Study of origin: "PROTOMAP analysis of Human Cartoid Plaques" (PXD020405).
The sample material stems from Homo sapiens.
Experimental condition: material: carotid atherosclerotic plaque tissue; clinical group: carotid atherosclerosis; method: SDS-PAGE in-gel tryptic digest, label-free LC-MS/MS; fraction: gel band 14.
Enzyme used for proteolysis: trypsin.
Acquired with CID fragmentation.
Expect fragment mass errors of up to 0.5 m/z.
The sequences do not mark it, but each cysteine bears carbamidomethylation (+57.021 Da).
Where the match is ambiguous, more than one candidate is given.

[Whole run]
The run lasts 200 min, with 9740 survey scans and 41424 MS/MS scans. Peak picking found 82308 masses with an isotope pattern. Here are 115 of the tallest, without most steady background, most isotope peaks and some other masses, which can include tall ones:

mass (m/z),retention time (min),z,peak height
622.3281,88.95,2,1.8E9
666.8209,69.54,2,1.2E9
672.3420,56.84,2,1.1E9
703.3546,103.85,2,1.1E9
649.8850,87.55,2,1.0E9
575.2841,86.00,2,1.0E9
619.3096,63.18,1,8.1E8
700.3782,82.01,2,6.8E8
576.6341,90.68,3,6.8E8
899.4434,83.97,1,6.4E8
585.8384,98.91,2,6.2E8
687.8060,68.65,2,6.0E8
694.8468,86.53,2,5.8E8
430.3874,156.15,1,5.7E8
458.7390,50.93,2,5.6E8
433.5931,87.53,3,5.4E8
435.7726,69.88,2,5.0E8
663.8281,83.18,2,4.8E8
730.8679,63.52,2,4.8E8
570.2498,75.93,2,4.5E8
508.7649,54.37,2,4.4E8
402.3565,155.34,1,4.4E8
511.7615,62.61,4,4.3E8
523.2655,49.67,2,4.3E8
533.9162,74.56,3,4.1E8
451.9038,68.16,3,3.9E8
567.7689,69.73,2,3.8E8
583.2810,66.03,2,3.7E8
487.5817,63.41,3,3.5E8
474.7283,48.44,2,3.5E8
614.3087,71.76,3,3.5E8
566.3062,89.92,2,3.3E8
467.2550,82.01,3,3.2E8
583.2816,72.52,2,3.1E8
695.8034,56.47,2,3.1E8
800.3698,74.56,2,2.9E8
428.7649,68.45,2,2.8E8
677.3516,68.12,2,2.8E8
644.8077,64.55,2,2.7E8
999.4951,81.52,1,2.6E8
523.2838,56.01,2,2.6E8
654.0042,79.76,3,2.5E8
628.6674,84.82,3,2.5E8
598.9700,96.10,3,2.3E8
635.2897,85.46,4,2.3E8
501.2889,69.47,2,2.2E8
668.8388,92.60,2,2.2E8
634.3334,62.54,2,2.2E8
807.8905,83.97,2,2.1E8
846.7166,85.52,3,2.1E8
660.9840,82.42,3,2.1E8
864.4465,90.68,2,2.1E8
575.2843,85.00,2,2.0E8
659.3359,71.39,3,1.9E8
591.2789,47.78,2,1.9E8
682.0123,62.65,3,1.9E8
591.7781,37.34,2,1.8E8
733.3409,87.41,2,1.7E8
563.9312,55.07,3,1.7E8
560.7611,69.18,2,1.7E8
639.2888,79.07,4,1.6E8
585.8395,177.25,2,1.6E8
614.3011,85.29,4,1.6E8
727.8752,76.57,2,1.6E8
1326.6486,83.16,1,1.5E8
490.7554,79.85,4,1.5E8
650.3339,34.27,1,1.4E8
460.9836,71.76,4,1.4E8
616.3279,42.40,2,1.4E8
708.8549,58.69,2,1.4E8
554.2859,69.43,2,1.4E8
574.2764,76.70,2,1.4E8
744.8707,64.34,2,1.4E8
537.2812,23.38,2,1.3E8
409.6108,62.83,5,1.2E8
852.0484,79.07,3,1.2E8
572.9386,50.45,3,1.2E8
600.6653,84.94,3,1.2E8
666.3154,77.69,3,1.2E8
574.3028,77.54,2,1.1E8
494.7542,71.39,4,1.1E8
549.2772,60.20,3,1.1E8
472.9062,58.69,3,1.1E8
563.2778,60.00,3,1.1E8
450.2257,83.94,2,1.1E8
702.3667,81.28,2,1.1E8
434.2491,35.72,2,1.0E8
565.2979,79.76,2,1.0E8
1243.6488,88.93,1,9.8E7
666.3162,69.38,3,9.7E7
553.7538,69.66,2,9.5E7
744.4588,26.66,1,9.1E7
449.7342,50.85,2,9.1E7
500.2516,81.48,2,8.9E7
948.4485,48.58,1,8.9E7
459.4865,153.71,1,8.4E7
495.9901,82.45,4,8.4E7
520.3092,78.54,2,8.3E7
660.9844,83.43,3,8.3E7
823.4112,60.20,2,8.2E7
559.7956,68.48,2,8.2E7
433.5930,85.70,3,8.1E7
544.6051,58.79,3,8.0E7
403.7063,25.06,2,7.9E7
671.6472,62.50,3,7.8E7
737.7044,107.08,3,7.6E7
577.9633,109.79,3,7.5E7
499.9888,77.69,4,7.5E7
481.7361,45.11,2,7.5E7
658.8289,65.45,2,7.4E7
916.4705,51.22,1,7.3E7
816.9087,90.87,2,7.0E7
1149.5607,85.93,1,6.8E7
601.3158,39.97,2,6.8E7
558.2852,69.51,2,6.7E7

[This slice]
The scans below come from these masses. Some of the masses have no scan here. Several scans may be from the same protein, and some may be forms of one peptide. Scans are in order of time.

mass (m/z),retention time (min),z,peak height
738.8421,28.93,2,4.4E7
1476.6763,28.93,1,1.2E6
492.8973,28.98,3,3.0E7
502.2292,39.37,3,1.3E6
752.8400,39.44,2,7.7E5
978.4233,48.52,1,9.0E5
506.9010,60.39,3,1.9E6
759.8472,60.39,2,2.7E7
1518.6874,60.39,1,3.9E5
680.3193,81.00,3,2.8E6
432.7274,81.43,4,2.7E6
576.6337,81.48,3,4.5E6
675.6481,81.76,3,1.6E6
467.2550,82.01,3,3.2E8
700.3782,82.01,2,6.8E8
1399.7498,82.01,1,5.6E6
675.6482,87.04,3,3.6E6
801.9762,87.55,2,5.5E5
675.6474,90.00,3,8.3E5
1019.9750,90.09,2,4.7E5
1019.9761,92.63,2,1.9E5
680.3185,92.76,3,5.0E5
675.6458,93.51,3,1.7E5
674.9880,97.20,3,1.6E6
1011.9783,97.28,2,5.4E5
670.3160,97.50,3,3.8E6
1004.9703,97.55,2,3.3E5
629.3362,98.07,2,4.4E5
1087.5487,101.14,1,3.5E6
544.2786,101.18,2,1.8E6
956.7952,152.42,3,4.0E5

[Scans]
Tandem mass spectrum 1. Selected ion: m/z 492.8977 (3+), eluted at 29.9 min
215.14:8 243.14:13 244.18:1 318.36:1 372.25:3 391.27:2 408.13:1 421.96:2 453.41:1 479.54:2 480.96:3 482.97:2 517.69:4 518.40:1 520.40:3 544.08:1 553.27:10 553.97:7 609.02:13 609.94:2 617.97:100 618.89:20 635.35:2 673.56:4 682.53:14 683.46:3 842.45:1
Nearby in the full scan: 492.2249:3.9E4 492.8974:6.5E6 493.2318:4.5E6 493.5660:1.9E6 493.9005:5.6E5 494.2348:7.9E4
Proposed sequence: LEEAEKAADESER (confidence 99%)
Source protein: Isoform 2 of Tropomyosin beta chain (TPM2, P07951-2) (or a close relative)
Fragment matches:
m/z 215.14: a2
m/z 243.14: b2
m/z 372.25: b3
m/z 391.27: y3
m/z 479.54: b9²⁺
m/z 517.69: y9²⁺
m/z 520.40: y4
m/z 553.27: y10²⁺
m/z 609.02: y11-H2O²⁺
m/z 617.97: y11²⁺
m/z 635.35: y5
m/z 673.56: y12-H2O²⁺
m/z 682.53: y12²⁺
m/z 842.45: b8

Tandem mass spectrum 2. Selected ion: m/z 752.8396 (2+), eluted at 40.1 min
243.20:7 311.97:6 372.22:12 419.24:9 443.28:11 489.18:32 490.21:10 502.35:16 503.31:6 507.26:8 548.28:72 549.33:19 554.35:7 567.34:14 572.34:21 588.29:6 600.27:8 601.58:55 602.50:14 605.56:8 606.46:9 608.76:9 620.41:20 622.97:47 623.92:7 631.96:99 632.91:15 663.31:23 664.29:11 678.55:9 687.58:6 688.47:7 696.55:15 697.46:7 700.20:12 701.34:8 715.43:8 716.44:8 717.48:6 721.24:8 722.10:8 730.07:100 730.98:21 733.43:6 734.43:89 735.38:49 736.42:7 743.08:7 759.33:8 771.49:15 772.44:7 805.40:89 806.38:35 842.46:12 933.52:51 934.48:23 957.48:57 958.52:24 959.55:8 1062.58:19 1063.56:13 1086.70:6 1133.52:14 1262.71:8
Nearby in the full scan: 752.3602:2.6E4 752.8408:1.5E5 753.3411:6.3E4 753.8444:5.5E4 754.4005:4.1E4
Compared with scan 1, the neutral mass is about 27.99 Da heavier. The peaks in common include that scan's b2, b3 and b8. Moved by the same mass, divided by the ion's charge: that scan's y3 to 419.24, y4 to 548.28, y5 to 663.31, y10²⁺ to 567.34, y11²⁺ to 631.96.
Proposed sequence: LEEAEKAADES[Formyl]ER (confidence 85%)
Source protein: Isoform 2 of Tropomyosin beta chain (TPM2, P07951-2) (or a close relative)
Fragment matches:
m/z 243.20: b2
m/z 372.22: b3
m/z 419.24: y3
m/z 443.28: b4
m/z 548.28: y4
m/z 549.33: y4 isotope
m/z 554.35: b5-H2O
m/z 567.34: y10²⁺
m/z 572.34: b5
m/z 601.58: b11²⁺
m/z 622.97: y11-H2O²⁺
m/z 631.96: y11²⁺
m/z 663.31: y5
m/z 664.29: y5 isotope
m/z 696.55: y12²⁺
m/z 734.43: y6
m/z 735.38: y6 isotope
m/z 771.49: b7
m/z 772.44: b7 isotope
m/z 805.40: y7
m/z 806.38: y7 isotope
m/z 842.46: b8
m/z 933.52: y8
m/z 934.48: y8 isotope
m/z 957.48: b9
m/z 958.52: b9 isotope
m/z 1062.58: y9
m/z 1063.56: y9 isotope
m/z 1086.70: b10
m/z 1133.52: y10
m/z 1262.71: y11

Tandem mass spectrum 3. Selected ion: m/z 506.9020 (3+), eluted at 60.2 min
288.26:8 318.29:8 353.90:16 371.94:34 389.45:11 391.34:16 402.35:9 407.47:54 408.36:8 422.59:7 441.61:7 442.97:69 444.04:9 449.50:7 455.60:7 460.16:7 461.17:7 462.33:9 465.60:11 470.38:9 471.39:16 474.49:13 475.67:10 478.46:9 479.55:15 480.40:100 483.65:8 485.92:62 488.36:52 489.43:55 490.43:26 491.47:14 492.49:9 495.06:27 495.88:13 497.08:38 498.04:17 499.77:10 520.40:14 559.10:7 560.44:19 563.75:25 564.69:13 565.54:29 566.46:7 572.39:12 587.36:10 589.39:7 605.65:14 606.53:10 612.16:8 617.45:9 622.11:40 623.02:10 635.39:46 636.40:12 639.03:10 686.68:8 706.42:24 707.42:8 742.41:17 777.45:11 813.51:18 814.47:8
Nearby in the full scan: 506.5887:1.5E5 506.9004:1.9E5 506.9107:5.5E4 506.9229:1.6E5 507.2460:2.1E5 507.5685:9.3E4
Relative to scan 1, the neutral mass is about 42.01 Da heavier. The peaks in common include scan 1's y3, y4 and y5. Moved by the same mass, divided by the ion's charge: scan 1's y11²⁺ to 639.03.
Proposed sequence: LEEAEK[Acetyl]AADESER (confidence 90%)
Source protein: Isoform 2 of Tropomyosin beta chain (TPM2, P07951-2) (or a close relative)
Fragment matches:
m/z 318.29: y5²⁺
m/z 371.94: b6²⁺
m/z 389.45: y7²⁺
m/z 391.34: y3
m/z 407.47: b7²⁺
m/z 442.97: b8²⁺
m/z 474.49: y8²⁺
m/z 520.40: y4
m/z 572.39: b5
m/z 635.39: y5
m/z 636.40: y5 isotope
m/z 639.03: y11²⁺
m/z 706.42: y6
m/z 707.42: y6 isotope
m/z 742.41: b6
m/z 777.45: y7
m/z 813.51: b7
m/z 814.47: b7 isotope

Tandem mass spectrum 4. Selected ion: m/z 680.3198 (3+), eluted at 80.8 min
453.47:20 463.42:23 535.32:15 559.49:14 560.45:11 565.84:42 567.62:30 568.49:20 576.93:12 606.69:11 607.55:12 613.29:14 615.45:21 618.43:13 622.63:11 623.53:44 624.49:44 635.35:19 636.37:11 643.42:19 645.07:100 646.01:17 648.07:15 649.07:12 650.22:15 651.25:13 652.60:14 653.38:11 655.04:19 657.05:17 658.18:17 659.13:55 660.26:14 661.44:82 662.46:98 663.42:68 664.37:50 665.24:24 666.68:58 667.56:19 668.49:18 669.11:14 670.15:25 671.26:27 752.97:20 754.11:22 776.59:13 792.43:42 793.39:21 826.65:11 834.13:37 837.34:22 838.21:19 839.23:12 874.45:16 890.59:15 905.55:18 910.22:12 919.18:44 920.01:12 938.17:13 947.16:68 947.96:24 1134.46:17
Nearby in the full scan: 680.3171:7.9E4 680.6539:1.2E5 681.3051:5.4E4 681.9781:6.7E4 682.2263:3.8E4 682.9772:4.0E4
Proposed sequence: AMK[Acetyl]DEEKMELQEM[Oxidation]QLK (confidence 35%) / AMK[Acetyl]DEEKMEIQEM[Oxidation]QLK (confidence 35%) / AMKDEEK[Acetyl]MELQEM[Oxidation]QLK (confidence 15%)
Source protein: Isoform 2 of Tropomyosin beta chain (TPM2, P07951-2) (or a close relative)
Fragment matches (best match):
m/z 535.32: y4
m/z 567.62: b9²⁺
m/z 624.49: b10²⁺
m/z 752.97: b12²⁺
m/z 776.59: y12²⁺
m/z 792.43: y6
m/z 793.39: y6 isotope
m/z 826.65: b13²⁺
m/z 834.13: y13²⁺
m/z 874.45: b7
m/z 890.59: b14²⁺
m/z 905.55: y7
m/z 919.18: y14²⁺
m/z 947.16: b15²⁺
m/z 1134.46: b9

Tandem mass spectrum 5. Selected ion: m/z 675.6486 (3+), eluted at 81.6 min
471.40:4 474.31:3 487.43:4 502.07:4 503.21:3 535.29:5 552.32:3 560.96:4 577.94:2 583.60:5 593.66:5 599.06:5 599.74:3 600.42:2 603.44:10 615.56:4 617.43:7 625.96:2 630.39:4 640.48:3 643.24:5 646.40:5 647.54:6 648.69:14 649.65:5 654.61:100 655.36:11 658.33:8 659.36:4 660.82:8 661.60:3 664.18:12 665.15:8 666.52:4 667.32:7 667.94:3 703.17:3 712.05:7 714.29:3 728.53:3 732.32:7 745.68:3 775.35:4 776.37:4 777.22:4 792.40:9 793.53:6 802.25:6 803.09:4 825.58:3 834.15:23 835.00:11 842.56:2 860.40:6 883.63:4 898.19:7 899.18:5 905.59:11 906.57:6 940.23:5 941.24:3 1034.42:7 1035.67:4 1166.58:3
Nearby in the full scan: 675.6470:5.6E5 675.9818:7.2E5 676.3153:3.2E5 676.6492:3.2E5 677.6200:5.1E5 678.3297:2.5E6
Proposed sequence: [Formyl]-AMKDEEKMELQEM[Oxidation]QLK (confidence 45%) / [Formyl]-AMKDEEKMEIQEM[Oxidation]QLK (confidence 45%)
Mass alone cannot separate the I and L versions.
Source protein: Isoform 2 of Tropomyosin beta chain (TPM2, P07951-2) (or a close relative)
Fragment matches (best match):
m/z 474.31: b4
m/z 535.29: y4
m/z 603.44: b5
m/z 664.18: y5
m/z 732.32: b6
m/z 792.40: y6
m/z 834.15: y13²⁺
m/z 860.40: b7
m/z 905.59: y7
m/z 906.57: y7 isotope

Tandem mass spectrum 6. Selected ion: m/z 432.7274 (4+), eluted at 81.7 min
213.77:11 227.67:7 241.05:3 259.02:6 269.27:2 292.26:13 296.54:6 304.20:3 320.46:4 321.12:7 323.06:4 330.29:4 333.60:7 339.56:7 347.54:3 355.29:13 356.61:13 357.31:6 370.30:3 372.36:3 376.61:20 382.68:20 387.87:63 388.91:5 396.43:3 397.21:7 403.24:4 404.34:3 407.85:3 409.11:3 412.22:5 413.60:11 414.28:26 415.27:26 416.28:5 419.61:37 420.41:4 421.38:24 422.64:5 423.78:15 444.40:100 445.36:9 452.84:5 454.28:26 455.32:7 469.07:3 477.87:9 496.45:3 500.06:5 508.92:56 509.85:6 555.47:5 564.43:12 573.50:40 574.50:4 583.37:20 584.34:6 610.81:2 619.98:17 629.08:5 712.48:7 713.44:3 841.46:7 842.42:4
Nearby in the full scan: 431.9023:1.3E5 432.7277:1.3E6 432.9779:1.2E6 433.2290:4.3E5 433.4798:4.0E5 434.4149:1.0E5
Proposed sequence: IQLVEEELDRAQER (confidence 99%)
Source protein: Isoform 2 of Tropomyosin beta chain (TPM2, P07951-2) (or a close relative)
Fragment matches:
m/z 292.26: b5²⁺
m/z 304.20: y2
m/z 355.29: b3
m/z 382.68: y9³⁺
m/z 387.87: y6²⁺
m/z 414.28: y3-H2O
m/z 415.27: y3-NH3
m/z 416.28: y3-NH3 isotope
m/z 421.38: b7²⁺
m/z 444.40: y7²⁺
m/z 454.28: b4
m/z 455.32: b4 isotope
m/z 477.87: b8²⁺
m/z 508.92: y8²⁺
m/z 564.43: y9-H2O²⁺
m/z 573.50: y9²⁺
m/z 583.37: b5
m/z 584.34: b5 isotope
m/z 712.48: b6
m/z 713.44: b6 isotope
m/z 841.46: b7
m/z 842.42: b7 isotope

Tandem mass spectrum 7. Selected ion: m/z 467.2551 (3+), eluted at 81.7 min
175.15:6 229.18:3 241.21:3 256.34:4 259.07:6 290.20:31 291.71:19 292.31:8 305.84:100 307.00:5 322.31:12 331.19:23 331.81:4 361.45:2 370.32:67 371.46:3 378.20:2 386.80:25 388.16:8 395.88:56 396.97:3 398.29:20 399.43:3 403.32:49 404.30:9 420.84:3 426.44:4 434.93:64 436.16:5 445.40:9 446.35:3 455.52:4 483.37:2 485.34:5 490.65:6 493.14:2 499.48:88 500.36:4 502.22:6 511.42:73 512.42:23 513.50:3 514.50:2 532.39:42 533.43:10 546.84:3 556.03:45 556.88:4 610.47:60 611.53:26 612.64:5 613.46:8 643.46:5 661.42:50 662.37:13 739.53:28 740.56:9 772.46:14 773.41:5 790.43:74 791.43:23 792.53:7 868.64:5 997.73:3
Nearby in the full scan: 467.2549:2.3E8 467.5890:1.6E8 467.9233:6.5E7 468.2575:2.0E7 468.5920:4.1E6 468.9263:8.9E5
Proposed sequence: RIQLVEEELDR (confidence 99%)
Source protein: Isoform 2 of Tropomyosin beta chain (TPM2, P07951-2) (or a close relative)
Fragment matches:
m/z 175.15: y1
m/z 256.34: b4²⁺
m/z 290.20: y2
m/z 305.84: b5²⁺
m/z 322.31: y5-H2O²⁺
m/z 331.19: y5²⁺
m/z 370.32: a3 or b6²⁺
m/z 386.80: y6-H2O²⁺
m/z 395.88: y6²⁺
m/z 398.29: b3
m/z 399.43: b3 isotope
m/z 403.32: y3
m/z 404.30: y3 isotope
m/z 434.93: b7²⁺
m/z 445.40: y7²⁺
m/z 483.37: a4
m/z 499.48: b8²⁺
m/z 511.42: b4
m/z 512.42: b4 isotope
m/z 532.39: y4
m/z 533.43: y4 isotope
m/z 556.03: b9²⁺
m/z 610.47: b5
m/z 611.53: b5 isotope
m/z 613.46: b10²⁺ or y10-H2O²⁺
m/z 661.42: y5
m/z 662.37: y5 isotope
m/z 739.53: b6
m/z 740.56: b6 isotope
m/z 772.46: y6-H2O
m/z 790.43: y6
m/z 791.43: y6 isotope
m/z 868.64: b7
m/z 997.73: b8

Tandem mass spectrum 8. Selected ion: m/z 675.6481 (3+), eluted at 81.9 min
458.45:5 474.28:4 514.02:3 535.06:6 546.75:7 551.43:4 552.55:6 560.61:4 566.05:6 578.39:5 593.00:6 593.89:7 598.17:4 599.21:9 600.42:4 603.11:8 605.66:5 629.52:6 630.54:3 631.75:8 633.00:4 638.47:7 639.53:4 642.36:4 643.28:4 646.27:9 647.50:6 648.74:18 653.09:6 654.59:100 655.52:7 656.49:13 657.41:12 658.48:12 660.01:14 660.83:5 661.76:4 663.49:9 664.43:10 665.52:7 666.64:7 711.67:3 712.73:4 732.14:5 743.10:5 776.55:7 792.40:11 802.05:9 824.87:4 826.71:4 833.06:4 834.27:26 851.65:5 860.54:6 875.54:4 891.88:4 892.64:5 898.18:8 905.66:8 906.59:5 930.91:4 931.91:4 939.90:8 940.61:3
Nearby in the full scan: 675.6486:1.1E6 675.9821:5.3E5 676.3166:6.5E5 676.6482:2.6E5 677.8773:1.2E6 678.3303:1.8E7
Proposed sequence: [Formyl]-AMKDEEKMELQEM[Oxidation]QLK (confidence 45%) / [Formyl]-AMKDEEKMEIQEM[Oxidation]QLK (confidence 45%)
Mass alone cannot separate the I and L versions.
Source protein: Isoform 2 of Tropomyosin beta chain (TPM2, P07951-2) (or a close relative)
Fragment matches (best match):
m/z 474.28: b4
m/z 599.21: y14³⁺
m/z 646.27: y5-H2O
m/z 664.43: y5
m/z 792.40: y6
m/z 834.27: y13²⁺
m/z 860.54: b7
m/z 905.66: y7
m/z 906.59: y7 isotope

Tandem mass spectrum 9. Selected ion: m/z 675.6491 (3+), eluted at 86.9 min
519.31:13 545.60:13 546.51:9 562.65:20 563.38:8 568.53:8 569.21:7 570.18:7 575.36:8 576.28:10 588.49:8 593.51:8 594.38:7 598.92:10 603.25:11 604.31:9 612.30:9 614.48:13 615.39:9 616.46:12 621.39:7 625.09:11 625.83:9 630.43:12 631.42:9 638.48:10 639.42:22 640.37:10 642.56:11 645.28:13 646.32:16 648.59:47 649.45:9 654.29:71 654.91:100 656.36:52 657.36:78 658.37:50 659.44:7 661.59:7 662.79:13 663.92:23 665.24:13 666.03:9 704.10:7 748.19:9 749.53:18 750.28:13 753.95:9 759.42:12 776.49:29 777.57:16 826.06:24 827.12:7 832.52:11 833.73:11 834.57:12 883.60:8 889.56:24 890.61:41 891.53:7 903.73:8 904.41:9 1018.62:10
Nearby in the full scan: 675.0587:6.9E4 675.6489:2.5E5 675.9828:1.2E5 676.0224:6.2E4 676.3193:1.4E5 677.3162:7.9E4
Proposed sequence: [Formyl]-AM[Oxidation]KDEEKMELQEMQLK (confidence 35%) / [Formyl]-AM[Oxidation]KDEEKMEIQEMQLK (confidence 35%)
Mass alone cannot separate the I and L versions.
Source protein: Isoform 2 of Tropomyosin beta chain (TPM2, P07951-2) (or a close relative), if the peptide is right
Fragment matches (best match):
m/z 519.31: y4
m/z 575.36: y9²⁺
m/z 630.43: y5-H2O or y10-H2O²⁺
m/z 639.42: y10²⁺
m/z 648.59: y5
m/z 649.45: y5 isotope
m/z 704.10: y11²⁺
m/z 753.95: b12²⁺
m/z 776.49: y6
m/z 777.57: y6 isotope
m/z 826.06: y13²⁺
m/z 883.60: b14²⁺
m/z 889.56: y7
m/z 1018.62: y8

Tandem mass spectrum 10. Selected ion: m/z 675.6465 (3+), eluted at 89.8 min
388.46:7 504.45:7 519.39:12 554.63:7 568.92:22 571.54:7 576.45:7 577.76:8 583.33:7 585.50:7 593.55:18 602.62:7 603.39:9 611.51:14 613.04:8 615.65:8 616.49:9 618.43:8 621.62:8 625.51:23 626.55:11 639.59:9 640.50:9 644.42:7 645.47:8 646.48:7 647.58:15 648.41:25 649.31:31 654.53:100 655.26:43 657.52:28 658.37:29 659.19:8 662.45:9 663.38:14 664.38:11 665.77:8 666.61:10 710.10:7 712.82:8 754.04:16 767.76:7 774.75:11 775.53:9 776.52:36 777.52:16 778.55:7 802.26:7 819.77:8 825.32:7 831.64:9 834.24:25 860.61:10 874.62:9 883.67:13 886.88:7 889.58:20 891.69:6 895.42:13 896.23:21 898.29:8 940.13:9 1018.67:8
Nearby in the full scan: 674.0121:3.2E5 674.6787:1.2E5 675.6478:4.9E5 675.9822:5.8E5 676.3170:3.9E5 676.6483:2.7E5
Proposed sequence: [Formyl]-AMKDEEKM[Oxidation]ELQEMQLK (confidence 40%) / [Formyl]-AMKDEEKM[Oxidation]EIQEMQLK (confidence 40%)
Mass alone cannot separate the I and L versions.
Source protein: Isoform 2 of Tropomyosin beta chain (TPM2, P07951-2) (or a close relative)
Fragment matches (best match):
m/z 388.46: y3
m/z 504.45: b8²⁺
m/z 519.39: y4
m/z 568.92: b9²⁺
m/z 583.33: y9²⁺
m/z 603.39: b5
m/z 616.49: b10-H2O²⁺
m/z 625.51: b10²⁺
m/z 647.58: y10²⁺
m/z 648.41: y5
m/z 754.04: b12²⁺
m/z 776.52: y6
m/z 777.52: y6 isotope
m/z 819.77: b13²⁺
m/z 834.24: y13²⁺
m/z 860.61: b7
m/z 874.62: b14-H2O²⁺
m/z 883.67: b14²⁺
m/z 889.58: y7
m/z 898.29: y14²⁺
m/z 940.13: b15²⁺
m/z 1018.67: y8

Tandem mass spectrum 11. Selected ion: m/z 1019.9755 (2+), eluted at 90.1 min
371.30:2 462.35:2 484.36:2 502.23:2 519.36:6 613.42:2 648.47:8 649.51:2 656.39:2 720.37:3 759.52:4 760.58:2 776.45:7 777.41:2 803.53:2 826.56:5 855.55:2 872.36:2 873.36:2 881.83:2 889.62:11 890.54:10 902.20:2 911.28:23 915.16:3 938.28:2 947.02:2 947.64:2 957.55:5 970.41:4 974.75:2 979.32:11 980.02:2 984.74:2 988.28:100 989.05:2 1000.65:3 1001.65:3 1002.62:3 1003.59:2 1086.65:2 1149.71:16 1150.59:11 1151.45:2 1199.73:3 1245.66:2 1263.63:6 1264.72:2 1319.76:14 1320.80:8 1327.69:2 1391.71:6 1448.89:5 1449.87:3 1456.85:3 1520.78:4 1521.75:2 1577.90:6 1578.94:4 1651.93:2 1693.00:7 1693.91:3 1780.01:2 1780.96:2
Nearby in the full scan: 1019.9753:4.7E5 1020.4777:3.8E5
Proposed sequence: AM[Oxidation]KDEEK[Acetyl]MELQEMQLK (confidence 45%) / AM[Oxidation]KDEEK[Acetyl]MEIQEMQLK (confidence 45%)
Mass alone cannot separate the I and L versions.
Source protein: Isoform 2 of Tropomyosin beta chain (TPM2, P07951-2) (or a close relative)
Fragment matches (best match):
m/z 371.30: y3-NH3
m/z 462.35: b4
m/z 519.36: y4
m/z 648.47: y5
m/z 649.51: y5 isotope
m/z 720.37: b6
m/z 759.52: y6-NH3
m/z 760.58: y6-NH3 isotope
m/z 776.45: y6
m/z 777.41: y6 isotope
m/z 872.36: b7-H2O
m/z 873.36: b7-NH3
m/z 889.62: y7
m/z 890.54: b7
m/z 911.28: y14²⁺
m/z 1000.65: y8-H2O
m/z 1001.65: y8-NH3
m/z 1002.62: y8-NH3 isotope
m/z 1149.71: y9
m/z 1150.59: b9
m/z 1151.45: b9 isotope
m/z 1245.66: b10-H2O
m/z 1263.63: b10
m/z 1264.72: b10 isotope
m/z 1319.76: y10
m/z 1320.80: y10 isotope
m/z 1391.71: b11
m/z 1448.89: y11
m/z 1449.87: y11 isotope
m/z 1520.78: b12
m/z 1521.75: b12 isotope
m/z 1577.90: y12
m/z 1578.94: y12 isotope
m/z 1693.00: y13
m/z 1693.91: y13 isotope
m/z 1780.01: b14
m/z 1780.96: b14 isotope

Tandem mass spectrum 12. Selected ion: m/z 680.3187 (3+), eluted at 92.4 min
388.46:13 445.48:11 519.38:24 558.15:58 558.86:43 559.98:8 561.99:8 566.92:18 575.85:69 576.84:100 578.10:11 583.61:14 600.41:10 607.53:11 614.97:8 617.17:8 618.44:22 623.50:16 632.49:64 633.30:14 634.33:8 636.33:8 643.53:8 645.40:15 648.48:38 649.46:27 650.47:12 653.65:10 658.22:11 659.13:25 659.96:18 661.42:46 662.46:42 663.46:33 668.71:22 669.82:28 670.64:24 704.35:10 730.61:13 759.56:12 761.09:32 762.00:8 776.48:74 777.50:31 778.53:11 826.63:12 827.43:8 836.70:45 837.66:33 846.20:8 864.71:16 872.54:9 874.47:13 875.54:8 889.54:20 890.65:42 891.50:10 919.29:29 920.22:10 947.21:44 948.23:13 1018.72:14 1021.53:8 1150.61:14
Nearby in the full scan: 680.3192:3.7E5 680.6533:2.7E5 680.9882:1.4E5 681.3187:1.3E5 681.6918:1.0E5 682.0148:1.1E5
Proposed sequence: AMKDEEK[Acetyl]M[Oxidation]ELQEMQLK (confidence 80%)
Source protein: Isoform 2 of Tropomyosin beta chain (TPM2, P07951-2) (or a close relative), if the peptide is right
Fragment matches:
m/z 388.46: y3
m/z 445.48: y7²⁺
m/z 519.38: y4
m/z 566.92: b9-H2O²⁺
m/z 575.85: b9²⁺
m/z 583.61: y9²⁺
m/z 623.50: b10-H2O²⁺
m/z 632.49: b10²⁺
m/z 648.48: y5
m/z 668.71: y10²⁺
m/z 704.35: b6
m/z 761.09: b12²⁺
m/z 776.48: y6
m/z 777.50: y6 isotope
m/z 826.63: b13²⁺
m/z 872.54: y7-NH3
m/z 874.47: b7
m/z 875.54: b7 isotope
m/z 889.54: y7
m/z 890.65: b14²⁺
m/z 919.29: y14²⁺
m/z 947.21: b15²⁺
m/z 1018.72: y8
m/z 1021.53: b8
m/z 1150.61: b9

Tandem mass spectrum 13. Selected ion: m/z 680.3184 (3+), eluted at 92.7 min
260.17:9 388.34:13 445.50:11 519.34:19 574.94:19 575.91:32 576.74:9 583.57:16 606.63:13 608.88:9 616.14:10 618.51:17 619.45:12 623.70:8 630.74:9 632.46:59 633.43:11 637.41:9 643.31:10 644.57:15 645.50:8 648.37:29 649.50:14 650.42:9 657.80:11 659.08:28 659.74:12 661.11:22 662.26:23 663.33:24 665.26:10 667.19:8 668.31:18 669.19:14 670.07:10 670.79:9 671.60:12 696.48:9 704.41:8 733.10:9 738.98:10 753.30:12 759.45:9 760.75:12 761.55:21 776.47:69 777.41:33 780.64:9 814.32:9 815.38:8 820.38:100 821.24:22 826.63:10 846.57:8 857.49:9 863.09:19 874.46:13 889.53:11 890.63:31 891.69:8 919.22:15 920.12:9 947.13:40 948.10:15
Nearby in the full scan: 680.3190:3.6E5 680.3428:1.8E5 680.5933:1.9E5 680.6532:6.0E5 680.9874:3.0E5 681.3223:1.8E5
Proposed sequence: AMKDEEK[Acetyl]M[Oxidation]ELQEMQLK (confidence 45%) / AMKDEEK[Acetyl]M[Oxidation]EIQEMQLK (confidence 45%)
Mass alone cannot separate the I and L versions.
Source protein: Isoform 2 of Tropomyosin beta chain (TPM2, P07951-2) (or a close relative)
Fragment matches (best match):
m/z 260.17: y2
m/z 388.34: y3
m/z 519.34: y4
m/z 575.91: b9²⁺
m/z 583.57: y9²⁺
m/z 632.46: b10²⁺
m/z 648.37: y5
m/z 649.50: y5 isotope
m/z 668.31: y10²⁺
m/z 696.48: b11²⁺
m/z 704.41: b6
m/z 733.10: y11²⁺
m/z 776.47: y6
m/z 777.41: y6 isotope
m/z 826.63: b13²⁺
m/z 874.46: b7
m/z 889.53: y7
m/z 890.63: b14²⁺
m/z 919.22: y14²⁺
m/z 947.13: b15²⁺

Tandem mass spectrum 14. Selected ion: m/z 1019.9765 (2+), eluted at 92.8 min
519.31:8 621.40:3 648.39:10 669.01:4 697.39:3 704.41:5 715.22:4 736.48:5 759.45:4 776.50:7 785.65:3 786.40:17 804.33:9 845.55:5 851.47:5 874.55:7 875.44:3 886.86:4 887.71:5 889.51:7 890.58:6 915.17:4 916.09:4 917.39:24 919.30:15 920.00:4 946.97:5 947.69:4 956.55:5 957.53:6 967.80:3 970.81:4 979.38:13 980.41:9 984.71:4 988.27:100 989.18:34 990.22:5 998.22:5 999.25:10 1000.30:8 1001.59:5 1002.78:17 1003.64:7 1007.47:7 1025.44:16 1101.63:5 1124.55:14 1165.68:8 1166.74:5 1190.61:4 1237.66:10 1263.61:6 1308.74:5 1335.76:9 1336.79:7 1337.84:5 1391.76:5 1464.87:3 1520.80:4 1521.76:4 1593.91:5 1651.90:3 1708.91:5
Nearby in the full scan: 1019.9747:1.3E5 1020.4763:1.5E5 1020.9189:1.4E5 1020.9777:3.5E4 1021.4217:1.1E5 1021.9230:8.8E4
Proposed sequence: AMKDEEK[Acetyl]M[Oxidation]ELQEMQLK (confidence 45%) / AMKDEEK[Acetyl]M[Oxidation]EIQEMQLK (confidence 45%)
Mass alone cannot separate the I and L versions.
Source protein: Isoform 2 of Tropomyosin beta chain (TPM2, P07951-2) (or a close relative)
Fragment matches (best match):
m/z 519.31: y4
m/z 648.39: y5
m/z 704.41: b6
m/z 759.45: y6-NH3
m/z 776.50: y6
m/z 874.55: b7
m/z 875.44: b7 isotope
m/z 889.51: y7
m/z 919.30: y14²⁺
m/z 984.71: y15²⁺
m/z 1001.59: y8-NH3
m/z 1165.68: y9
m/z 1166.74: y9 isotope
m/z 1263.61: b10
m/z 1335.76: y10
m/z 1336.79: y10 isotope
m/z 1391.76: b11
m/z 1464.87: y11
m/z 1520.80: b12
m/z 1521.76: b12 isotope
m/z 1593.91: y12
m/z 1651.90: b13
m/z 1708.91: y13

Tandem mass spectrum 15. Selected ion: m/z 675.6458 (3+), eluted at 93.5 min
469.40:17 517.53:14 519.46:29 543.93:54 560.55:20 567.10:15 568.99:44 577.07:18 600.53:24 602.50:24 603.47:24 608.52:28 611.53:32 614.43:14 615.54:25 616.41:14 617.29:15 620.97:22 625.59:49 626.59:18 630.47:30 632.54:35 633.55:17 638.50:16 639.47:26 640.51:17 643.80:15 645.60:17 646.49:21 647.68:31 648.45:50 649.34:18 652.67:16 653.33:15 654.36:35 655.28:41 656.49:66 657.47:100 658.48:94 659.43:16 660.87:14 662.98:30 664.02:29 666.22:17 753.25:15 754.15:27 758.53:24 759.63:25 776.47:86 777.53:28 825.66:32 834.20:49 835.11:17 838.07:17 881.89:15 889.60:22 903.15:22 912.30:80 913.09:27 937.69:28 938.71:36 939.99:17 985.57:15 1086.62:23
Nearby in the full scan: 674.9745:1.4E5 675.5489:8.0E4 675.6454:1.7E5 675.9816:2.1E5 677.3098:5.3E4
Proposed sequence: [Formyl]-AMKDEEKM[Oxidation]ELQEMQLK (confidence 45%) / AMK[Formyl]DEEKM[Oxidation]ELQEMQLK (confidence 20%) / AMK[Formyl]DEEKM[Oxidation]EIQEMQLK (confidence 20%) / AMKDEEK[Formyl]M[Oxidation]ELQEMQLK (confidence 5%)
Source protein: Isoform 2 of Tropomyosin beta chain (TPM2, P07951-2) (or a close relative)
Fragment matches (best match):
m/z 519.46: y4
m/z 568.99: b9²⁺
m/z 603.47: b5
m/z 625.59: b10²⁺
m/z 647.68: y10²⁺
m/z 648.45: y5
m/z 649.34: y5 isotope
m/z 754.15: b12²⁺
m/z 776.47: y6
m/z 777.53: y6 isotope
m/z 834.20: y13²⁺
m/z 889.60: y7
m/z 939.99: b15²⁺

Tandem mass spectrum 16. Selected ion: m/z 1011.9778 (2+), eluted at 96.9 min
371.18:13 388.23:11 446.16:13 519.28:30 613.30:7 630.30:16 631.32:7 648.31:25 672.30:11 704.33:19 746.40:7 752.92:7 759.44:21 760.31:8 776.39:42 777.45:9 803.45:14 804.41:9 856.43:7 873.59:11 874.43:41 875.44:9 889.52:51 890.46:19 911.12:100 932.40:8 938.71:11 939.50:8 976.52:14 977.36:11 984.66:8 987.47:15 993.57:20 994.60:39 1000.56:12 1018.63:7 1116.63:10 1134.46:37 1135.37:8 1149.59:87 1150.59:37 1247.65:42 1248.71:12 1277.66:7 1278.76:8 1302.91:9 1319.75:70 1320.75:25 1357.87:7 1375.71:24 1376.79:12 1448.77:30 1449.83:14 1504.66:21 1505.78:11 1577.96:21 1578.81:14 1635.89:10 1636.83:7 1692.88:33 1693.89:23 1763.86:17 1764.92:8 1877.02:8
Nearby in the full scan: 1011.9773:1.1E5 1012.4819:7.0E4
Proposed sequence: AMKDEEK[Acetyl]MELQEMQLK (confidence 45%) / AMKDEEK[Acetyl]MEIQEMQLK (confidence 45%)
Mass alone cannot separate the I and L versions.
Source protein: Isoform 2 of Tropomyosin beta chain (TPM2, P07951-2) (or a close relative)
Fragment matches (best match):
m/z 371.18: y3-NH3
m/z 388.23: y3
m/z 446.16: b4
m/z 519.28: y4
m/z 630.30: y5-H2O
m/z 648.31: y5
m/z 704.33: b6
m/z 752.92: b12²⁺
m/z 759.44: y6-NH3
m/z 760.31: y6-NH3 isotope
m/z 776.39: y6
m/z 777.45: y6 isotope
m/z 856.43: b7-H2O
m/z 874.43: b7
m/z 875.44: b7 isotope
m/z 889.52: y7
m/z 890.46: y7 isotope
m/z 911.12: y14²⁺
m/z 976.52: y15²⁺
m/z 987.47: b8-H2O
m/z 1000.56: y8-H2O
m/z 1018.63: y8
m/z 1134.46: b9
m/z 1135.37: b9 isotope
m/z 1149.59: y9
m/z 1150.59: y9 isotope
m/z 1247.65: b10
m/z 1248.71: b10 isotope
m/z 1319.75: y10
m/z 1320.75: y10 isotope
m/z 1375.71: b11
m/z 1376.79: b11 isotope
m/z 1448.77: y11
m/z 1449.83: y11 isotope
m/z 1504.66: b12
m/z 1505.78: b12 isotope
m/z 1577.96: y12
m/z 1578.81: y12 isotope
m/z 1635.89: b13
m/z 1636.83: b13 isotope
m/z 1692.88: y13
m/z 1693.89: y13 isotope
m/z 1763.86: b14
m/z 1764.92: b14 isotope
m/z 1877.02: b15

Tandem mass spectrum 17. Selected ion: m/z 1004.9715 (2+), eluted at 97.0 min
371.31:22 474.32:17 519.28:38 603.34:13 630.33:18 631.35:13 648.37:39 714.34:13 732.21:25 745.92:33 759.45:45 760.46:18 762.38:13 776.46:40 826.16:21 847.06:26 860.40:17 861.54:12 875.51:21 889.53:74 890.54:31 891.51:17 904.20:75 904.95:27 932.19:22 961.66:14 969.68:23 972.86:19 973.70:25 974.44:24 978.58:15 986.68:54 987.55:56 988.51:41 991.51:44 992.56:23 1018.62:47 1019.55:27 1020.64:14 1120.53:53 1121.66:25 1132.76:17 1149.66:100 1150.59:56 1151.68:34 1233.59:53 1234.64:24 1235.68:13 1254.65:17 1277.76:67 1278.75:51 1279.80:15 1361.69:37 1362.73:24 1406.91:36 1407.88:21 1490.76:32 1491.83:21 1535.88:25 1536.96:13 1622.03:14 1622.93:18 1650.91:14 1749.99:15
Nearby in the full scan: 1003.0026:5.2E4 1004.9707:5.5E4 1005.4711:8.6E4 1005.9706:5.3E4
Proposed sequence: no confident match

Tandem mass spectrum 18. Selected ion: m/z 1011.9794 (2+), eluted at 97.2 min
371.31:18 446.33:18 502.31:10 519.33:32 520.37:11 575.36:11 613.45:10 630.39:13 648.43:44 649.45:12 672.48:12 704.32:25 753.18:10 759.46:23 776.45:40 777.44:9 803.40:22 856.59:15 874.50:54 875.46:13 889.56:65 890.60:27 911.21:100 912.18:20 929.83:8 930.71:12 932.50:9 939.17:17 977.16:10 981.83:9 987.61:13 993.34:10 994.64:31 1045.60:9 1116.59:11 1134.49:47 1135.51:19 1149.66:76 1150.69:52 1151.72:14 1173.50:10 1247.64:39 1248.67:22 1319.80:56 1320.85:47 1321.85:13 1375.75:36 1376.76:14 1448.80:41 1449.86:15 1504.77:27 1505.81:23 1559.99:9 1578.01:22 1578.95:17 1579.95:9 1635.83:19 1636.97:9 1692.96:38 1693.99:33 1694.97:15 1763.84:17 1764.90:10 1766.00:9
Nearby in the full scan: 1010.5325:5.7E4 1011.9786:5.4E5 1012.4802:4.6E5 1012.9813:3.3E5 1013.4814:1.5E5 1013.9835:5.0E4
Proposed sequence: AMKDEEK[Acetyl]MELQEMQLK (confidence 45%) / AMKDEEK[Acetyl]MEIQEMQLK (confidence 45%)
Mass alone cannot separate the I and L versions.
Source protein: Isoform 2 of Tropomyosin beta chain (TPM2, P07951-2) (or a close relative)
Fragment matches (best match):
m/z 371.31: y3-NH3
m/z 446.33: b4
m/z 502.31: y4-NH3
m/z 519.33: y4
m/z 520.37: y4 isotope
m/z 575.36: b5
m/z 630.39: y5-H2O
m/z 648.43: y5
m/z 649.45: y5 isotope
m/z 704.32: b6
m/z 759.46: y6-NH3
m/z 776.45: y6
m/z 777.44: y6 isotope
m/z 856.59: b7-H2O
m/z 874.50: b7
m/z 875.46: b7 isotope
m/z 889.56: y7
m/z 890.60: y7 isotope
m/z 911.21: y14²⁺
m/z 939.17: b15²⁺
m/z 1116.59: b9-H2O
m/z 1134.49: b9
m/z 1135.51: b9 isotope
m/z 1149.66: y9
m/z 1150.69: y9 isotope
m/z 1247.64: b10
m/z 1248.67: b10 isotope
m/z 1319.80: y10
m/z 1320.85: y10 isotope
m/z 1375.75: b11
m/z 1376.76: b11 isotope
m/z 1448.80: y11
m/z 1449.86: y11 isotope
m/z 1504.77: b12
m/z 1505.81: b12 isotope
m/z 1635.83: b13
m/z 1636.97: b13 isotope
m/z 1692.96: y13
m/z 1693.99: y13 isotope
m/z 1763.84: b14
m/z 1764.90: b14 isotope

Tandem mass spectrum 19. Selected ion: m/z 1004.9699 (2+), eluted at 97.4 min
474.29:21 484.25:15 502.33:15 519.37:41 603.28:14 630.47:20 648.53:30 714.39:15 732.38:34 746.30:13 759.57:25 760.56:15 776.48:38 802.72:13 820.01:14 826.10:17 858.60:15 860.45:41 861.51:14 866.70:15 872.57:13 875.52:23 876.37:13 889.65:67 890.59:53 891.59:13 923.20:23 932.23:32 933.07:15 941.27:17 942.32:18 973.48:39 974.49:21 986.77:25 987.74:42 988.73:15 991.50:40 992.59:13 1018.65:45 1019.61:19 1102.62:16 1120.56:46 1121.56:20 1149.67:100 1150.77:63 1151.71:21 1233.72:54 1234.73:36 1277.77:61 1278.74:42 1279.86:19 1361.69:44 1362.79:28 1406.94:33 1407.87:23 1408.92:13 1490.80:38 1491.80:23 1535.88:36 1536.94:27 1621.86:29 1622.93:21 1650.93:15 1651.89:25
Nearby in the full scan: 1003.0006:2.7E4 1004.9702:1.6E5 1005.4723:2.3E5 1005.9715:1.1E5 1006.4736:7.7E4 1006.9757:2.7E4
Proposed sequence: [Formyl]-AMKDEEKMELQEMQLK (confidence 45%) / [Formyl]-AMKDEEKMEIQEMQLK (confidence 45%)
Mass alone cannot separate the I and L versions.
Source protein: Isoform 2 of Tropomyosin beta chain (TPM2, P07951-2) (or a close relative)
Fragment matches (best match):
m/z 474.29: b4
m/z 502.33: y4-NH3
m/z 519.37: y4
m/z 603.28: b5
m/z 630.47: y5-H2O or y10-H2O²⁺
m/z 648.53: y5
m/z 714.39: b6-H2O
m/z 732.38: b6
m/z 759.57: y6-NH3 or y12-H2O²⁺
m/z 776.48: y6
m/z 826.10: y13²⁺
m/z 860.45: b7
m/z 861.51: b7 isotope
m/z 872.57: y7-NH3
m/z 875.52: b14²⁺
m/z 889.65: y7
m/z 932.23: b15²⁺
m/z 973.48: b8-H2O
m/z 991.50: b8
m/z 992.59: b8 isotope
m/z 1018.65: y8
m/z 1019.61: y8 isotope
m/z 1102.62: b9-H2O
m/z 1120.56: b9
m/z 1121.56: b9 isotope
m/z 1149.67: y9
m/z 1150.77: y9 isotope
m/z 1233.72: b10
m/z 1234.73: b10 isotope
m/z 1277.77: y10
m/z 1278.74: y10 isotope
m/z 1361.69: b11
m/z 1362.79: b11 isotope
m/z 1406.94: y11
m/z 1407.87: y11 isotope
m/z 1490.80: b12
m/z 1491.80: b12 isotope
m/z 1535.88: y12
m/z 1536.94: y12 isotope
m/z 1621.86: b13
m/z 1622.93: b13 isotope
m/z 1650.93: y13

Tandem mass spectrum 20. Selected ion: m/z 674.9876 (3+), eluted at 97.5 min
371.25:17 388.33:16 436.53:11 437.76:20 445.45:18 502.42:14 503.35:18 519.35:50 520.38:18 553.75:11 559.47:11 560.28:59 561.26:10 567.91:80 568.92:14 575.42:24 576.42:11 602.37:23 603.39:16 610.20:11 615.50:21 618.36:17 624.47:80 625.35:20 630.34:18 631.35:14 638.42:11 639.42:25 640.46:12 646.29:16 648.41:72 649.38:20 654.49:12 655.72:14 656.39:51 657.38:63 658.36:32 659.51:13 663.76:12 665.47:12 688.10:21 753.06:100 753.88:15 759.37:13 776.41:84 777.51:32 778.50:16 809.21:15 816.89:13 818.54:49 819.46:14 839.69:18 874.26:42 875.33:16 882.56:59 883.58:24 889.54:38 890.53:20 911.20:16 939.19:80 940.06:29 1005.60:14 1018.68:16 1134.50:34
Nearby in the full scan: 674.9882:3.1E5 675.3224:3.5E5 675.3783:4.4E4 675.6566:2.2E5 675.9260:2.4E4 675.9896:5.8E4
Proposed sequence: AMKDEEK[Acetyl]MELQEMQLK (confidence 40%) / AMKDEEK[Acetyl]MEIQEMQLK (confidence 40%) / AMK[Acetyl]DEEKMELQEMQLK (confidence 10%)
Source protein: Isoform 2 of Tropomyosin beta chain (TPM2, P07951-2) (or a close relative)
Fragment matches (best match):
m/z 371.25: y3-NH3
m/z 388.33: y3
m/z 437.76: b7²⁺
m/z 445.45: y7²⁺
m/z 503.35: b8²⁺
m/z 519.35: y4
m/z 520.38: y4 isotope
m/z 567.91: b9²⁺
m/z 575.42: y9²⁺ or b5
m/z 615.50: b10-H2O²⁺
m/z 624.47: b10²⁺
m/z 630.34: y5-H2O
m/z 648.41: y5
m/z 649.38: y5 isotope
m/z 753.06: b12²⁺
m/z 759.37: y6-NH3
m/z 776.41: y6
m/z 777.51: y6 isotope
m/z 818.54: b13²⁺
m/z 882.56: b14²⁺
m/z 889.54: y7
m/z 890.53: y7 isotope
m/z 911.20: y14²⁺
m/z 939.19: b15²⁺
m/z 1018.68: y8
m/z 1134.50: b9

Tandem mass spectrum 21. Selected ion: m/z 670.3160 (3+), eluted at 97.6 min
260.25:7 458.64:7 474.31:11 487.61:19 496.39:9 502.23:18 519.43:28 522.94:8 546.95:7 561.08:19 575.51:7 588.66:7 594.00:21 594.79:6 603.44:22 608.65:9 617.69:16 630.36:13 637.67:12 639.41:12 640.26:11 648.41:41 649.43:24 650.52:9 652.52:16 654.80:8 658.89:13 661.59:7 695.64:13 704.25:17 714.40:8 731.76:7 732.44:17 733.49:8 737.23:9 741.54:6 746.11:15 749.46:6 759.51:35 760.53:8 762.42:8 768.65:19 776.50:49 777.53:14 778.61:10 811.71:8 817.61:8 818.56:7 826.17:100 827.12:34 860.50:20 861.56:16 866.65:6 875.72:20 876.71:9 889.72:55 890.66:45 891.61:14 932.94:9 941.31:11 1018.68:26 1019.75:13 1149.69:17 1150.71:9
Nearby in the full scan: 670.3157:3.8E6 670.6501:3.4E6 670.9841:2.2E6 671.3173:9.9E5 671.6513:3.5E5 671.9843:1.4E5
Proposed sequence: [Formyl]-AMKDEEKMELQEMQLK (confidence 45%) / [Formyl]-AMKDEEKMEIQEMQLK (confidence 40%)
Mass alone cannot separate the I and L versions.
Source protein: Isoform 2 of Tropomyosin beta chain (TPM2, P07951-2) (or a close relative)
Fragment matches (best match):
m/z 474.31: b4
m/z 496.39: b8²⁺
m/z 519.43: y4
m/z 561.08: b9²⁺
m/z 575.51: y9²⁺
m/z 594.00: y14³⁺
m/z 603.44: b5
m/z 617.69: b10²⁺
m/z 637.67: y15³⁺
m/z 639.41: y10²⁺
m/z 648.41: y5
m/z 704.25: y11²⁺
m/z 714.40: b6-H2O
m/z 732.44: b6
m/z 733.49: b6 isotope
m/z 746.11: b12²⁺
m/z 759.51: y6-NH3 or y12-H2O²⁺
m/z 768.65: y12²⁺
m/z 776.50: y6
m/z 777.53: y6 isotope
m/z 811.71: b13²⁺
m/z 826.17: y13²⁺
m/z 860.50: b7
m/z 866.65: b14-H2O²⁺
m/z 875.72: b14²⁺
m/z 889.72: y7
m/z 1018.68: y8
m/z 1019.75: y8 isotope
m/z 1149.69: y9
m/z 1150.71: y9 isotope

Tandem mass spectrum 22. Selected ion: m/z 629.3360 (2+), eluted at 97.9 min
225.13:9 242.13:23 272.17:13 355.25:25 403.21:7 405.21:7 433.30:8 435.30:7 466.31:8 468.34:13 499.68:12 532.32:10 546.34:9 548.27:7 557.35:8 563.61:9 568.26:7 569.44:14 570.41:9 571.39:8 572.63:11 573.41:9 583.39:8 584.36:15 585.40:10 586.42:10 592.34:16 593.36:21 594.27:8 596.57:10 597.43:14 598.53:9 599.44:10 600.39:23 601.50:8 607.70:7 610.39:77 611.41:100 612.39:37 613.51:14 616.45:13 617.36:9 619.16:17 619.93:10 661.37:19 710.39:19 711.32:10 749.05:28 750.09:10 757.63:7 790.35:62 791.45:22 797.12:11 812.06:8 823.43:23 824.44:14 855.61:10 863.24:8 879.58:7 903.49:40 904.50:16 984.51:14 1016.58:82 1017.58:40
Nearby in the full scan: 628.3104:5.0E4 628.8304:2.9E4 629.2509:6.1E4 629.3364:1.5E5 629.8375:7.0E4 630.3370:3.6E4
Proposed sequence: no confident match

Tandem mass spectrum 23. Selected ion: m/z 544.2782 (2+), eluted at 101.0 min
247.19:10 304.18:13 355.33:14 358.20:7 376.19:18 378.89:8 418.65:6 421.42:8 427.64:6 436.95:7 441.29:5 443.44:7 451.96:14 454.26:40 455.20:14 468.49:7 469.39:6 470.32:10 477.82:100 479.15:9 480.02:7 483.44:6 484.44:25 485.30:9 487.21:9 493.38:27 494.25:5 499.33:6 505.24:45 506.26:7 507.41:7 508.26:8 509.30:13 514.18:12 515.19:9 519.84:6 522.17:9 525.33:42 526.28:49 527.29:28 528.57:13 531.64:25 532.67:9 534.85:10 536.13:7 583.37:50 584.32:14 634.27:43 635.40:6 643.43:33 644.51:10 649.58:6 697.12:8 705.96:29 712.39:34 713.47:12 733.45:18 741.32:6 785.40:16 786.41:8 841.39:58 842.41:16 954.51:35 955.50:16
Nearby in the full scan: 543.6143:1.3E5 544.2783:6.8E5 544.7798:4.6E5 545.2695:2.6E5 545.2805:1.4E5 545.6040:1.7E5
Relative to scan 6, this peptide measures about 640.34 Da lighter. The peaks in common include that scan's b3, b4, b5, b6 and b7.
Proposed sequence: IQLVEEELD (confidence 99%)
Source protein: Isoform 2 of Tropomyosin beta chain (TPM2, P07951-2) (or a close relative)
Fragment matches:
m/z 247.19: y2
m/z 355.33: b3
m/z 358.20: y3-H2O
m/z 376.19: y3
m/z 454.26: b4
m/z 455.20: b4 isotope
m/z 487.21: y4-H2O
m/z 505.24: y4
m/z 506.26: y4 isotope
m/z 583.37: b5
m/z 584.32: b5 isotope
m/z 634.27: y5
m/z 635.40: y5 isotope
m/z 712.39: b6
m/z 713.47: b6 isotope
m/z 733.45: y6
m/z 841.39: b7
m/z 842.41: b7 isotope
m/z 954.51: b8
m/z 955.50: b8 isotope

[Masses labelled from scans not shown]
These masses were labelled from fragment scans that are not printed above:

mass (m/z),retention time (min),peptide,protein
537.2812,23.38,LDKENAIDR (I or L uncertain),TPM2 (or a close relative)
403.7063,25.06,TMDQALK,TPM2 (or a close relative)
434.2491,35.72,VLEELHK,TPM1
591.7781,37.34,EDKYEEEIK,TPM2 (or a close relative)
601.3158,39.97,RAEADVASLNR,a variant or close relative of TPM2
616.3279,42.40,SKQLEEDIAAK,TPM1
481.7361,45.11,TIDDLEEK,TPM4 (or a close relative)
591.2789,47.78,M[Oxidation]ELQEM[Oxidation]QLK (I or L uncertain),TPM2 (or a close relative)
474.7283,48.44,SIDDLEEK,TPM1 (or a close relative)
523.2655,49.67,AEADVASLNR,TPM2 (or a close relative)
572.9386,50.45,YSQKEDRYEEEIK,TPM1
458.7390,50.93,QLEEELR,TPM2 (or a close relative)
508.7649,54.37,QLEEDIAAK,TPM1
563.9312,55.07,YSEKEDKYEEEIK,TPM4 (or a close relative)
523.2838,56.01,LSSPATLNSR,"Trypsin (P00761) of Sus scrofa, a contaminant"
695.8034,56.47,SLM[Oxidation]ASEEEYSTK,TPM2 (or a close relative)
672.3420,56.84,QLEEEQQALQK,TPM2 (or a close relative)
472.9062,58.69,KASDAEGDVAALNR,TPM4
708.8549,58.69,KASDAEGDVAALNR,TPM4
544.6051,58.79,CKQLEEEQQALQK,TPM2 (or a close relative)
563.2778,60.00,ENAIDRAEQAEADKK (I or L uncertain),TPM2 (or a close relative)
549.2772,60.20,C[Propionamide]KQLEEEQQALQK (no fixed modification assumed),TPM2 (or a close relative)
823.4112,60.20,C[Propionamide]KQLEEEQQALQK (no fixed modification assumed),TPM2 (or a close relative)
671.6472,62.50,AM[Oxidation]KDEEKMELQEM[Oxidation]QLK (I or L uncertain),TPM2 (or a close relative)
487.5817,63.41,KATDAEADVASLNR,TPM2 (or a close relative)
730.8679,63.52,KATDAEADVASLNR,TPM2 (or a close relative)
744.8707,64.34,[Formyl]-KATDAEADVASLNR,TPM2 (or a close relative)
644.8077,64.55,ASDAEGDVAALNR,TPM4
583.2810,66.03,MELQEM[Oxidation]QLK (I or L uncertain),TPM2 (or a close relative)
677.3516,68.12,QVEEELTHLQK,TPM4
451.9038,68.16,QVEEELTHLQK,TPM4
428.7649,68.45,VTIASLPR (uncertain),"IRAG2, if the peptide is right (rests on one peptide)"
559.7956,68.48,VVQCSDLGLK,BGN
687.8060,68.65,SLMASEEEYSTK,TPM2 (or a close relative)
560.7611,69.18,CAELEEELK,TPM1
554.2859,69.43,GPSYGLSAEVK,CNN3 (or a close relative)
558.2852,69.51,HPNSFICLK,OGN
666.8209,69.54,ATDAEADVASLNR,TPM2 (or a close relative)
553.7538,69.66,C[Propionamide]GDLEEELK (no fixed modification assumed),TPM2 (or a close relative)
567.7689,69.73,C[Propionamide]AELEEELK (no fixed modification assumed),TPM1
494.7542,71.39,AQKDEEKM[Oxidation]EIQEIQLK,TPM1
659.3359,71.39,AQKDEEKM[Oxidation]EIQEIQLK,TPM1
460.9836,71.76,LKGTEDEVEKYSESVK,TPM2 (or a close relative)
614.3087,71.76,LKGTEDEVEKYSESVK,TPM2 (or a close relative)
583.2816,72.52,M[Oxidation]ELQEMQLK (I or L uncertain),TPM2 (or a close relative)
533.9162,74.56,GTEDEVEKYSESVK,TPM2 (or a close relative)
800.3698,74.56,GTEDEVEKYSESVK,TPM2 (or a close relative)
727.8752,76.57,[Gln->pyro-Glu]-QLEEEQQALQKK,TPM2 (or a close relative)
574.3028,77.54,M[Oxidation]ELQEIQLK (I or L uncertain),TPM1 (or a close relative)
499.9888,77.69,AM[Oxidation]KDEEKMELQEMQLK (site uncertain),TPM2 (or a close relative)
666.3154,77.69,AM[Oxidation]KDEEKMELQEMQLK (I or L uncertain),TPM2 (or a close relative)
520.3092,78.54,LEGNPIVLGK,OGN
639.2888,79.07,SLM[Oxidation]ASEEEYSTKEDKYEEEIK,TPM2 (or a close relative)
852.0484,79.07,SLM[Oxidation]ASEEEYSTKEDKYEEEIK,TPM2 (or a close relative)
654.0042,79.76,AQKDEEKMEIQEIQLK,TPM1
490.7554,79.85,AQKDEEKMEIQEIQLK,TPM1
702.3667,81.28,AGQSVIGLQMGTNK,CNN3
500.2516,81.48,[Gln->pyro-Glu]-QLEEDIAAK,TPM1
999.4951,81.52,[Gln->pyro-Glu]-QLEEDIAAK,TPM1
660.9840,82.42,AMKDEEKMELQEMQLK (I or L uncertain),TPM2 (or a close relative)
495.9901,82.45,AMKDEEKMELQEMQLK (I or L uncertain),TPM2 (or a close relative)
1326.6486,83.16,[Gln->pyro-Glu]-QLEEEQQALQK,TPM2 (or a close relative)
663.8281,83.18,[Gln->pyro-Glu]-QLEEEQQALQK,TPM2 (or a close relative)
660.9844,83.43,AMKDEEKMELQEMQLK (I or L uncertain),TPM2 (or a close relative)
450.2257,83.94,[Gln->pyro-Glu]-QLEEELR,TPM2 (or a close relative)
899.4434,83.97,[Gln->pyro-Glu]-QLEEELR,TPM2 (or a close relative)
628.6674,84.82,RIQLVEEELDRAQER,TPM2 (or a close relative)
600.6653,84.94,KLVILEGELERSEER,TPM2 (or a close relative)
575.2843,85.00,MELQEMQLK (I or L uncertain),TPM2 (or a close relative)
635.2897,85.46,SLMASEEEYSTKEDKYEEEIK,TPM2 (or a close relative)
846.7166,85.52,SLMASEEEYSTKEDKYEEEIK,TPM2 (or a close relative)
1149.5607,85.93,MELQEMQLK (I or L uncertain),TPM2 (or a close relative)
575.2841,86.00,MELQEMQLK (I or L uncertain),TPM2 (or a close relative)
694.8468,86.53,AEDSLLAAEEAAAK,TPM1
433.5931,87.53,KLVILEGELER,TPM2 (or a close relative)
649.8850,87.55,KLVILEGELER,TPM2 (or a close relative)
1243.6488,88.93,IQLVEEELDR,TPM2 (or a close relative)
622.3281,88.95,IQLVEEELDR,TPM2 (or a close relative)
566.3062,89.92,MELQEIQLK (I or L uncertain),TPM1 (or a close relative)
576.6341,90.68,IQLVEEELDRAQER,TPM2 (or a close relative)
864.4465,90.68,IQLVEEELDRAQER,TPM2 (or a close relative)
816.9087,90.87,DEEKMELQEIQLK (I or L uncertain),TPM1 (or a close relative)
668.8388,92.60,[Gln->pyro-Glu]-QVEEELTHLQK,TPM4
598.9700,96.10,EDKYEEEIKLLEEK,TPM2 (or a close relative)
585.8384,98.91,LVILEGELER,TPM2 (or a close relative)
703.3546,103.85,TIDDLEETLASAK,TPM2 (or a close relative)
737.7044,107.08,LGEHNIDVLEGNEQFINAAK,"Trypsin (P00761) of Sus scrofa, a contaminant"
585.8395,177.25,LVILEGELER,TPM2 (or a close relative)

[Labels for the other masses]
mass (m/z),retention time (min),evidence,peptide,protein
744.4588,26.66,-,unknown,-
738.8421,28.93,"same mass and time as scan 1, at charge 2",LEEAEKAADESER,TPM2 (or a close relative)
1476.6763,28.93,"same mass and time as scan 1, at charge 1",LEEAEKAADESER,TPM2 (or a close relative)
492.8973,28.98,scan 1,LEEAEKAADESER,TPM2 (or a close relative)
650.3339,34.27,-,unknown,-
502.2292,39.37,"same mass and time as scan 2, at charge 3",LEEAEKAADES[Formyl]ER,TPM2 (or a close relative)
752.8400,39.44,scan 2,LEEAEKAADES[Formyl]ER,TPM2 (or a close relative)
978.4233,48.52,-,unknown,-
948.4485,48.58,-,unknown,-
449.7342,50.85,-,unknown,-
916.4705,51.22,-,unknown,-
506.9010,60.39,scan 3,LEEAEK[Acetyl]AADESER,TPM2 (or a close relative)
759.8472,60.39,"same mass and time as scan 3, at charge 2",LEEAEK[Acetyl]AADESER,TPM2 (or a close relative)
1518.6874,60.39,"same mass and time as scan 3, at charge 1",LEEAEK[Acetyl]AADESER,TPM2 (or a close relative)
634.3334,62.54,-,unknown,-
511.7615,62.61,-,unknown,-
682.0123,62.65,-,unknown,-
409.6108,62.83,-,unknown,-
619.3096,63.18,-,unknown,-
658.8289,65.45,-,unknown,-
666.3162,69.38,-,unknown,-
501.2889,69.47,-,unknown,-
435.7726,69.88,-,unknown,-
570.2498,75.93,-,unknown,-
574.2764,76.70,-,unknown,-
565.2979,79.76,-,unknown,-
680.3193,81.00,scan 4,AMK[Acetyl]DEEKMELQEM[Oxidation]QLK (site uncertain),TPM2 (or a close relative)
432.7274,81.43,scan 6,IQLVEEELDRAQER,TPM2 (or a close relative)
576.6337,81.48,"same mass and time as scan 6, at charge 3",IQLVEEELDRAQER,TPM2 (or a close relative)
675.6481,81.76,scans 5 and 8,[Formyl]-AMKDEEKMELQEM[Oxidation]QLK (I or L uncertain),TPM2 (or a close relative)
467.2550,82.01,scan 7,RIQLVEEELDR,TPM2 (or a close relative)
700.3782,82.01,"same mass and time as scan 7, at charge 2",RIQLVEEELDR,TPM2 (or a close relative)
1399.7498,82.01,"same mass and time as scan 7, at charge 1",RIQLVEEELDR,TPM2 (or a close relative)
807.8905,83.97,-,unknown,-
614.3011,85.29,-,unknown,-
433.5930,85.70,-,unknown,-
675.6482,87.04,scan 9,[Formyl]-AM[Oxidation]KDEEKMELQEMQLK (only a guess),"TPM2 (or a close relative), if the peptide is right"
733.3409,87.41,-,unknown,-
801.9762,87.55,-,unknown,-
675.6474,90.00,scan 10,[Formyl]-AMKDEEKM[Oxidation]ELQEMQLK (I or L uncertain),TPM2 (or a close relative)
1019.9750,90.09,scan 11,AM[Oxidation]KDEEK[Acetyl]MELQEMQLK (I or L uncertain),TPM2 (or a close relative)
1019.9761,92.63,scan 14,AMKDEEK[Acetyl]M[Oxidation]ELQEMQLK (I or L uncertain),TPM2 (or a close relative)
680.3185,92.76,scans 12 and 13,AMKDEEK[Acetyl]M[Oxidation]ELQEMQLK (uncertain),"TPM2 (or a close relative), if the peptide is right"
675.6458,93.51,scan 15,[Formyl]-AMKDEEKM[Oxidation]ELQEMQLK (site uncertain),TPM2 (or a close relative)
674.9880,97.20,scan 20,AMKDEEK[Acetyl]MELQEMQLK (site uncertain),TPM2 (or a close relative)
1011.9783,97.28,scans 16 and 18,AMKDEEK[Acetyl]MELQEMQLK (I or L uncertain),TPM2 (or a close relative)
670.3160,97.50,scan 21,[Formyl]-AMKDEEKMELQEMQLK (I or L uncertain),TPM2 (or a close relative)
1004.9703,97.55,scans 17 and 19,[Formyl]-AMKDEEKMELQEMQLK (I or L uncertain),TPM2 (or a close relative)
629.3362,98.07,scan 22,unknown,-
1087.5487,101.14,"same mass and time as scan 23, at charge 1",IQLVEEELD,TPM2 (or a close relative)
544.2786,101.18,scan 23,IQLVEEELD,TPM2 (or a close relative)
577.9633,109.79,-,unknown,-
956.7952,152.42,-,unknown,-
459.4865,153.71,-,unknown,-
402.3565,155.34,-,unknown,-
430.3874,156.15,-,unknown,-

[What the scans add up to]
- Scans 1, 2, 3, 4, 5, 6, 7, 8, 10, 11, 13, 14, 15, 16, 18, 19, 20, 21 and 23: 5 peptides of Isoform 2 of Tropomyosin beta chain (TPM2, P07951-2). These scans cover residues 91-105, 113-125 and 134-149 of its 284 residues. Each could also come from a close relative. Scans 9 and 12 may belong here too.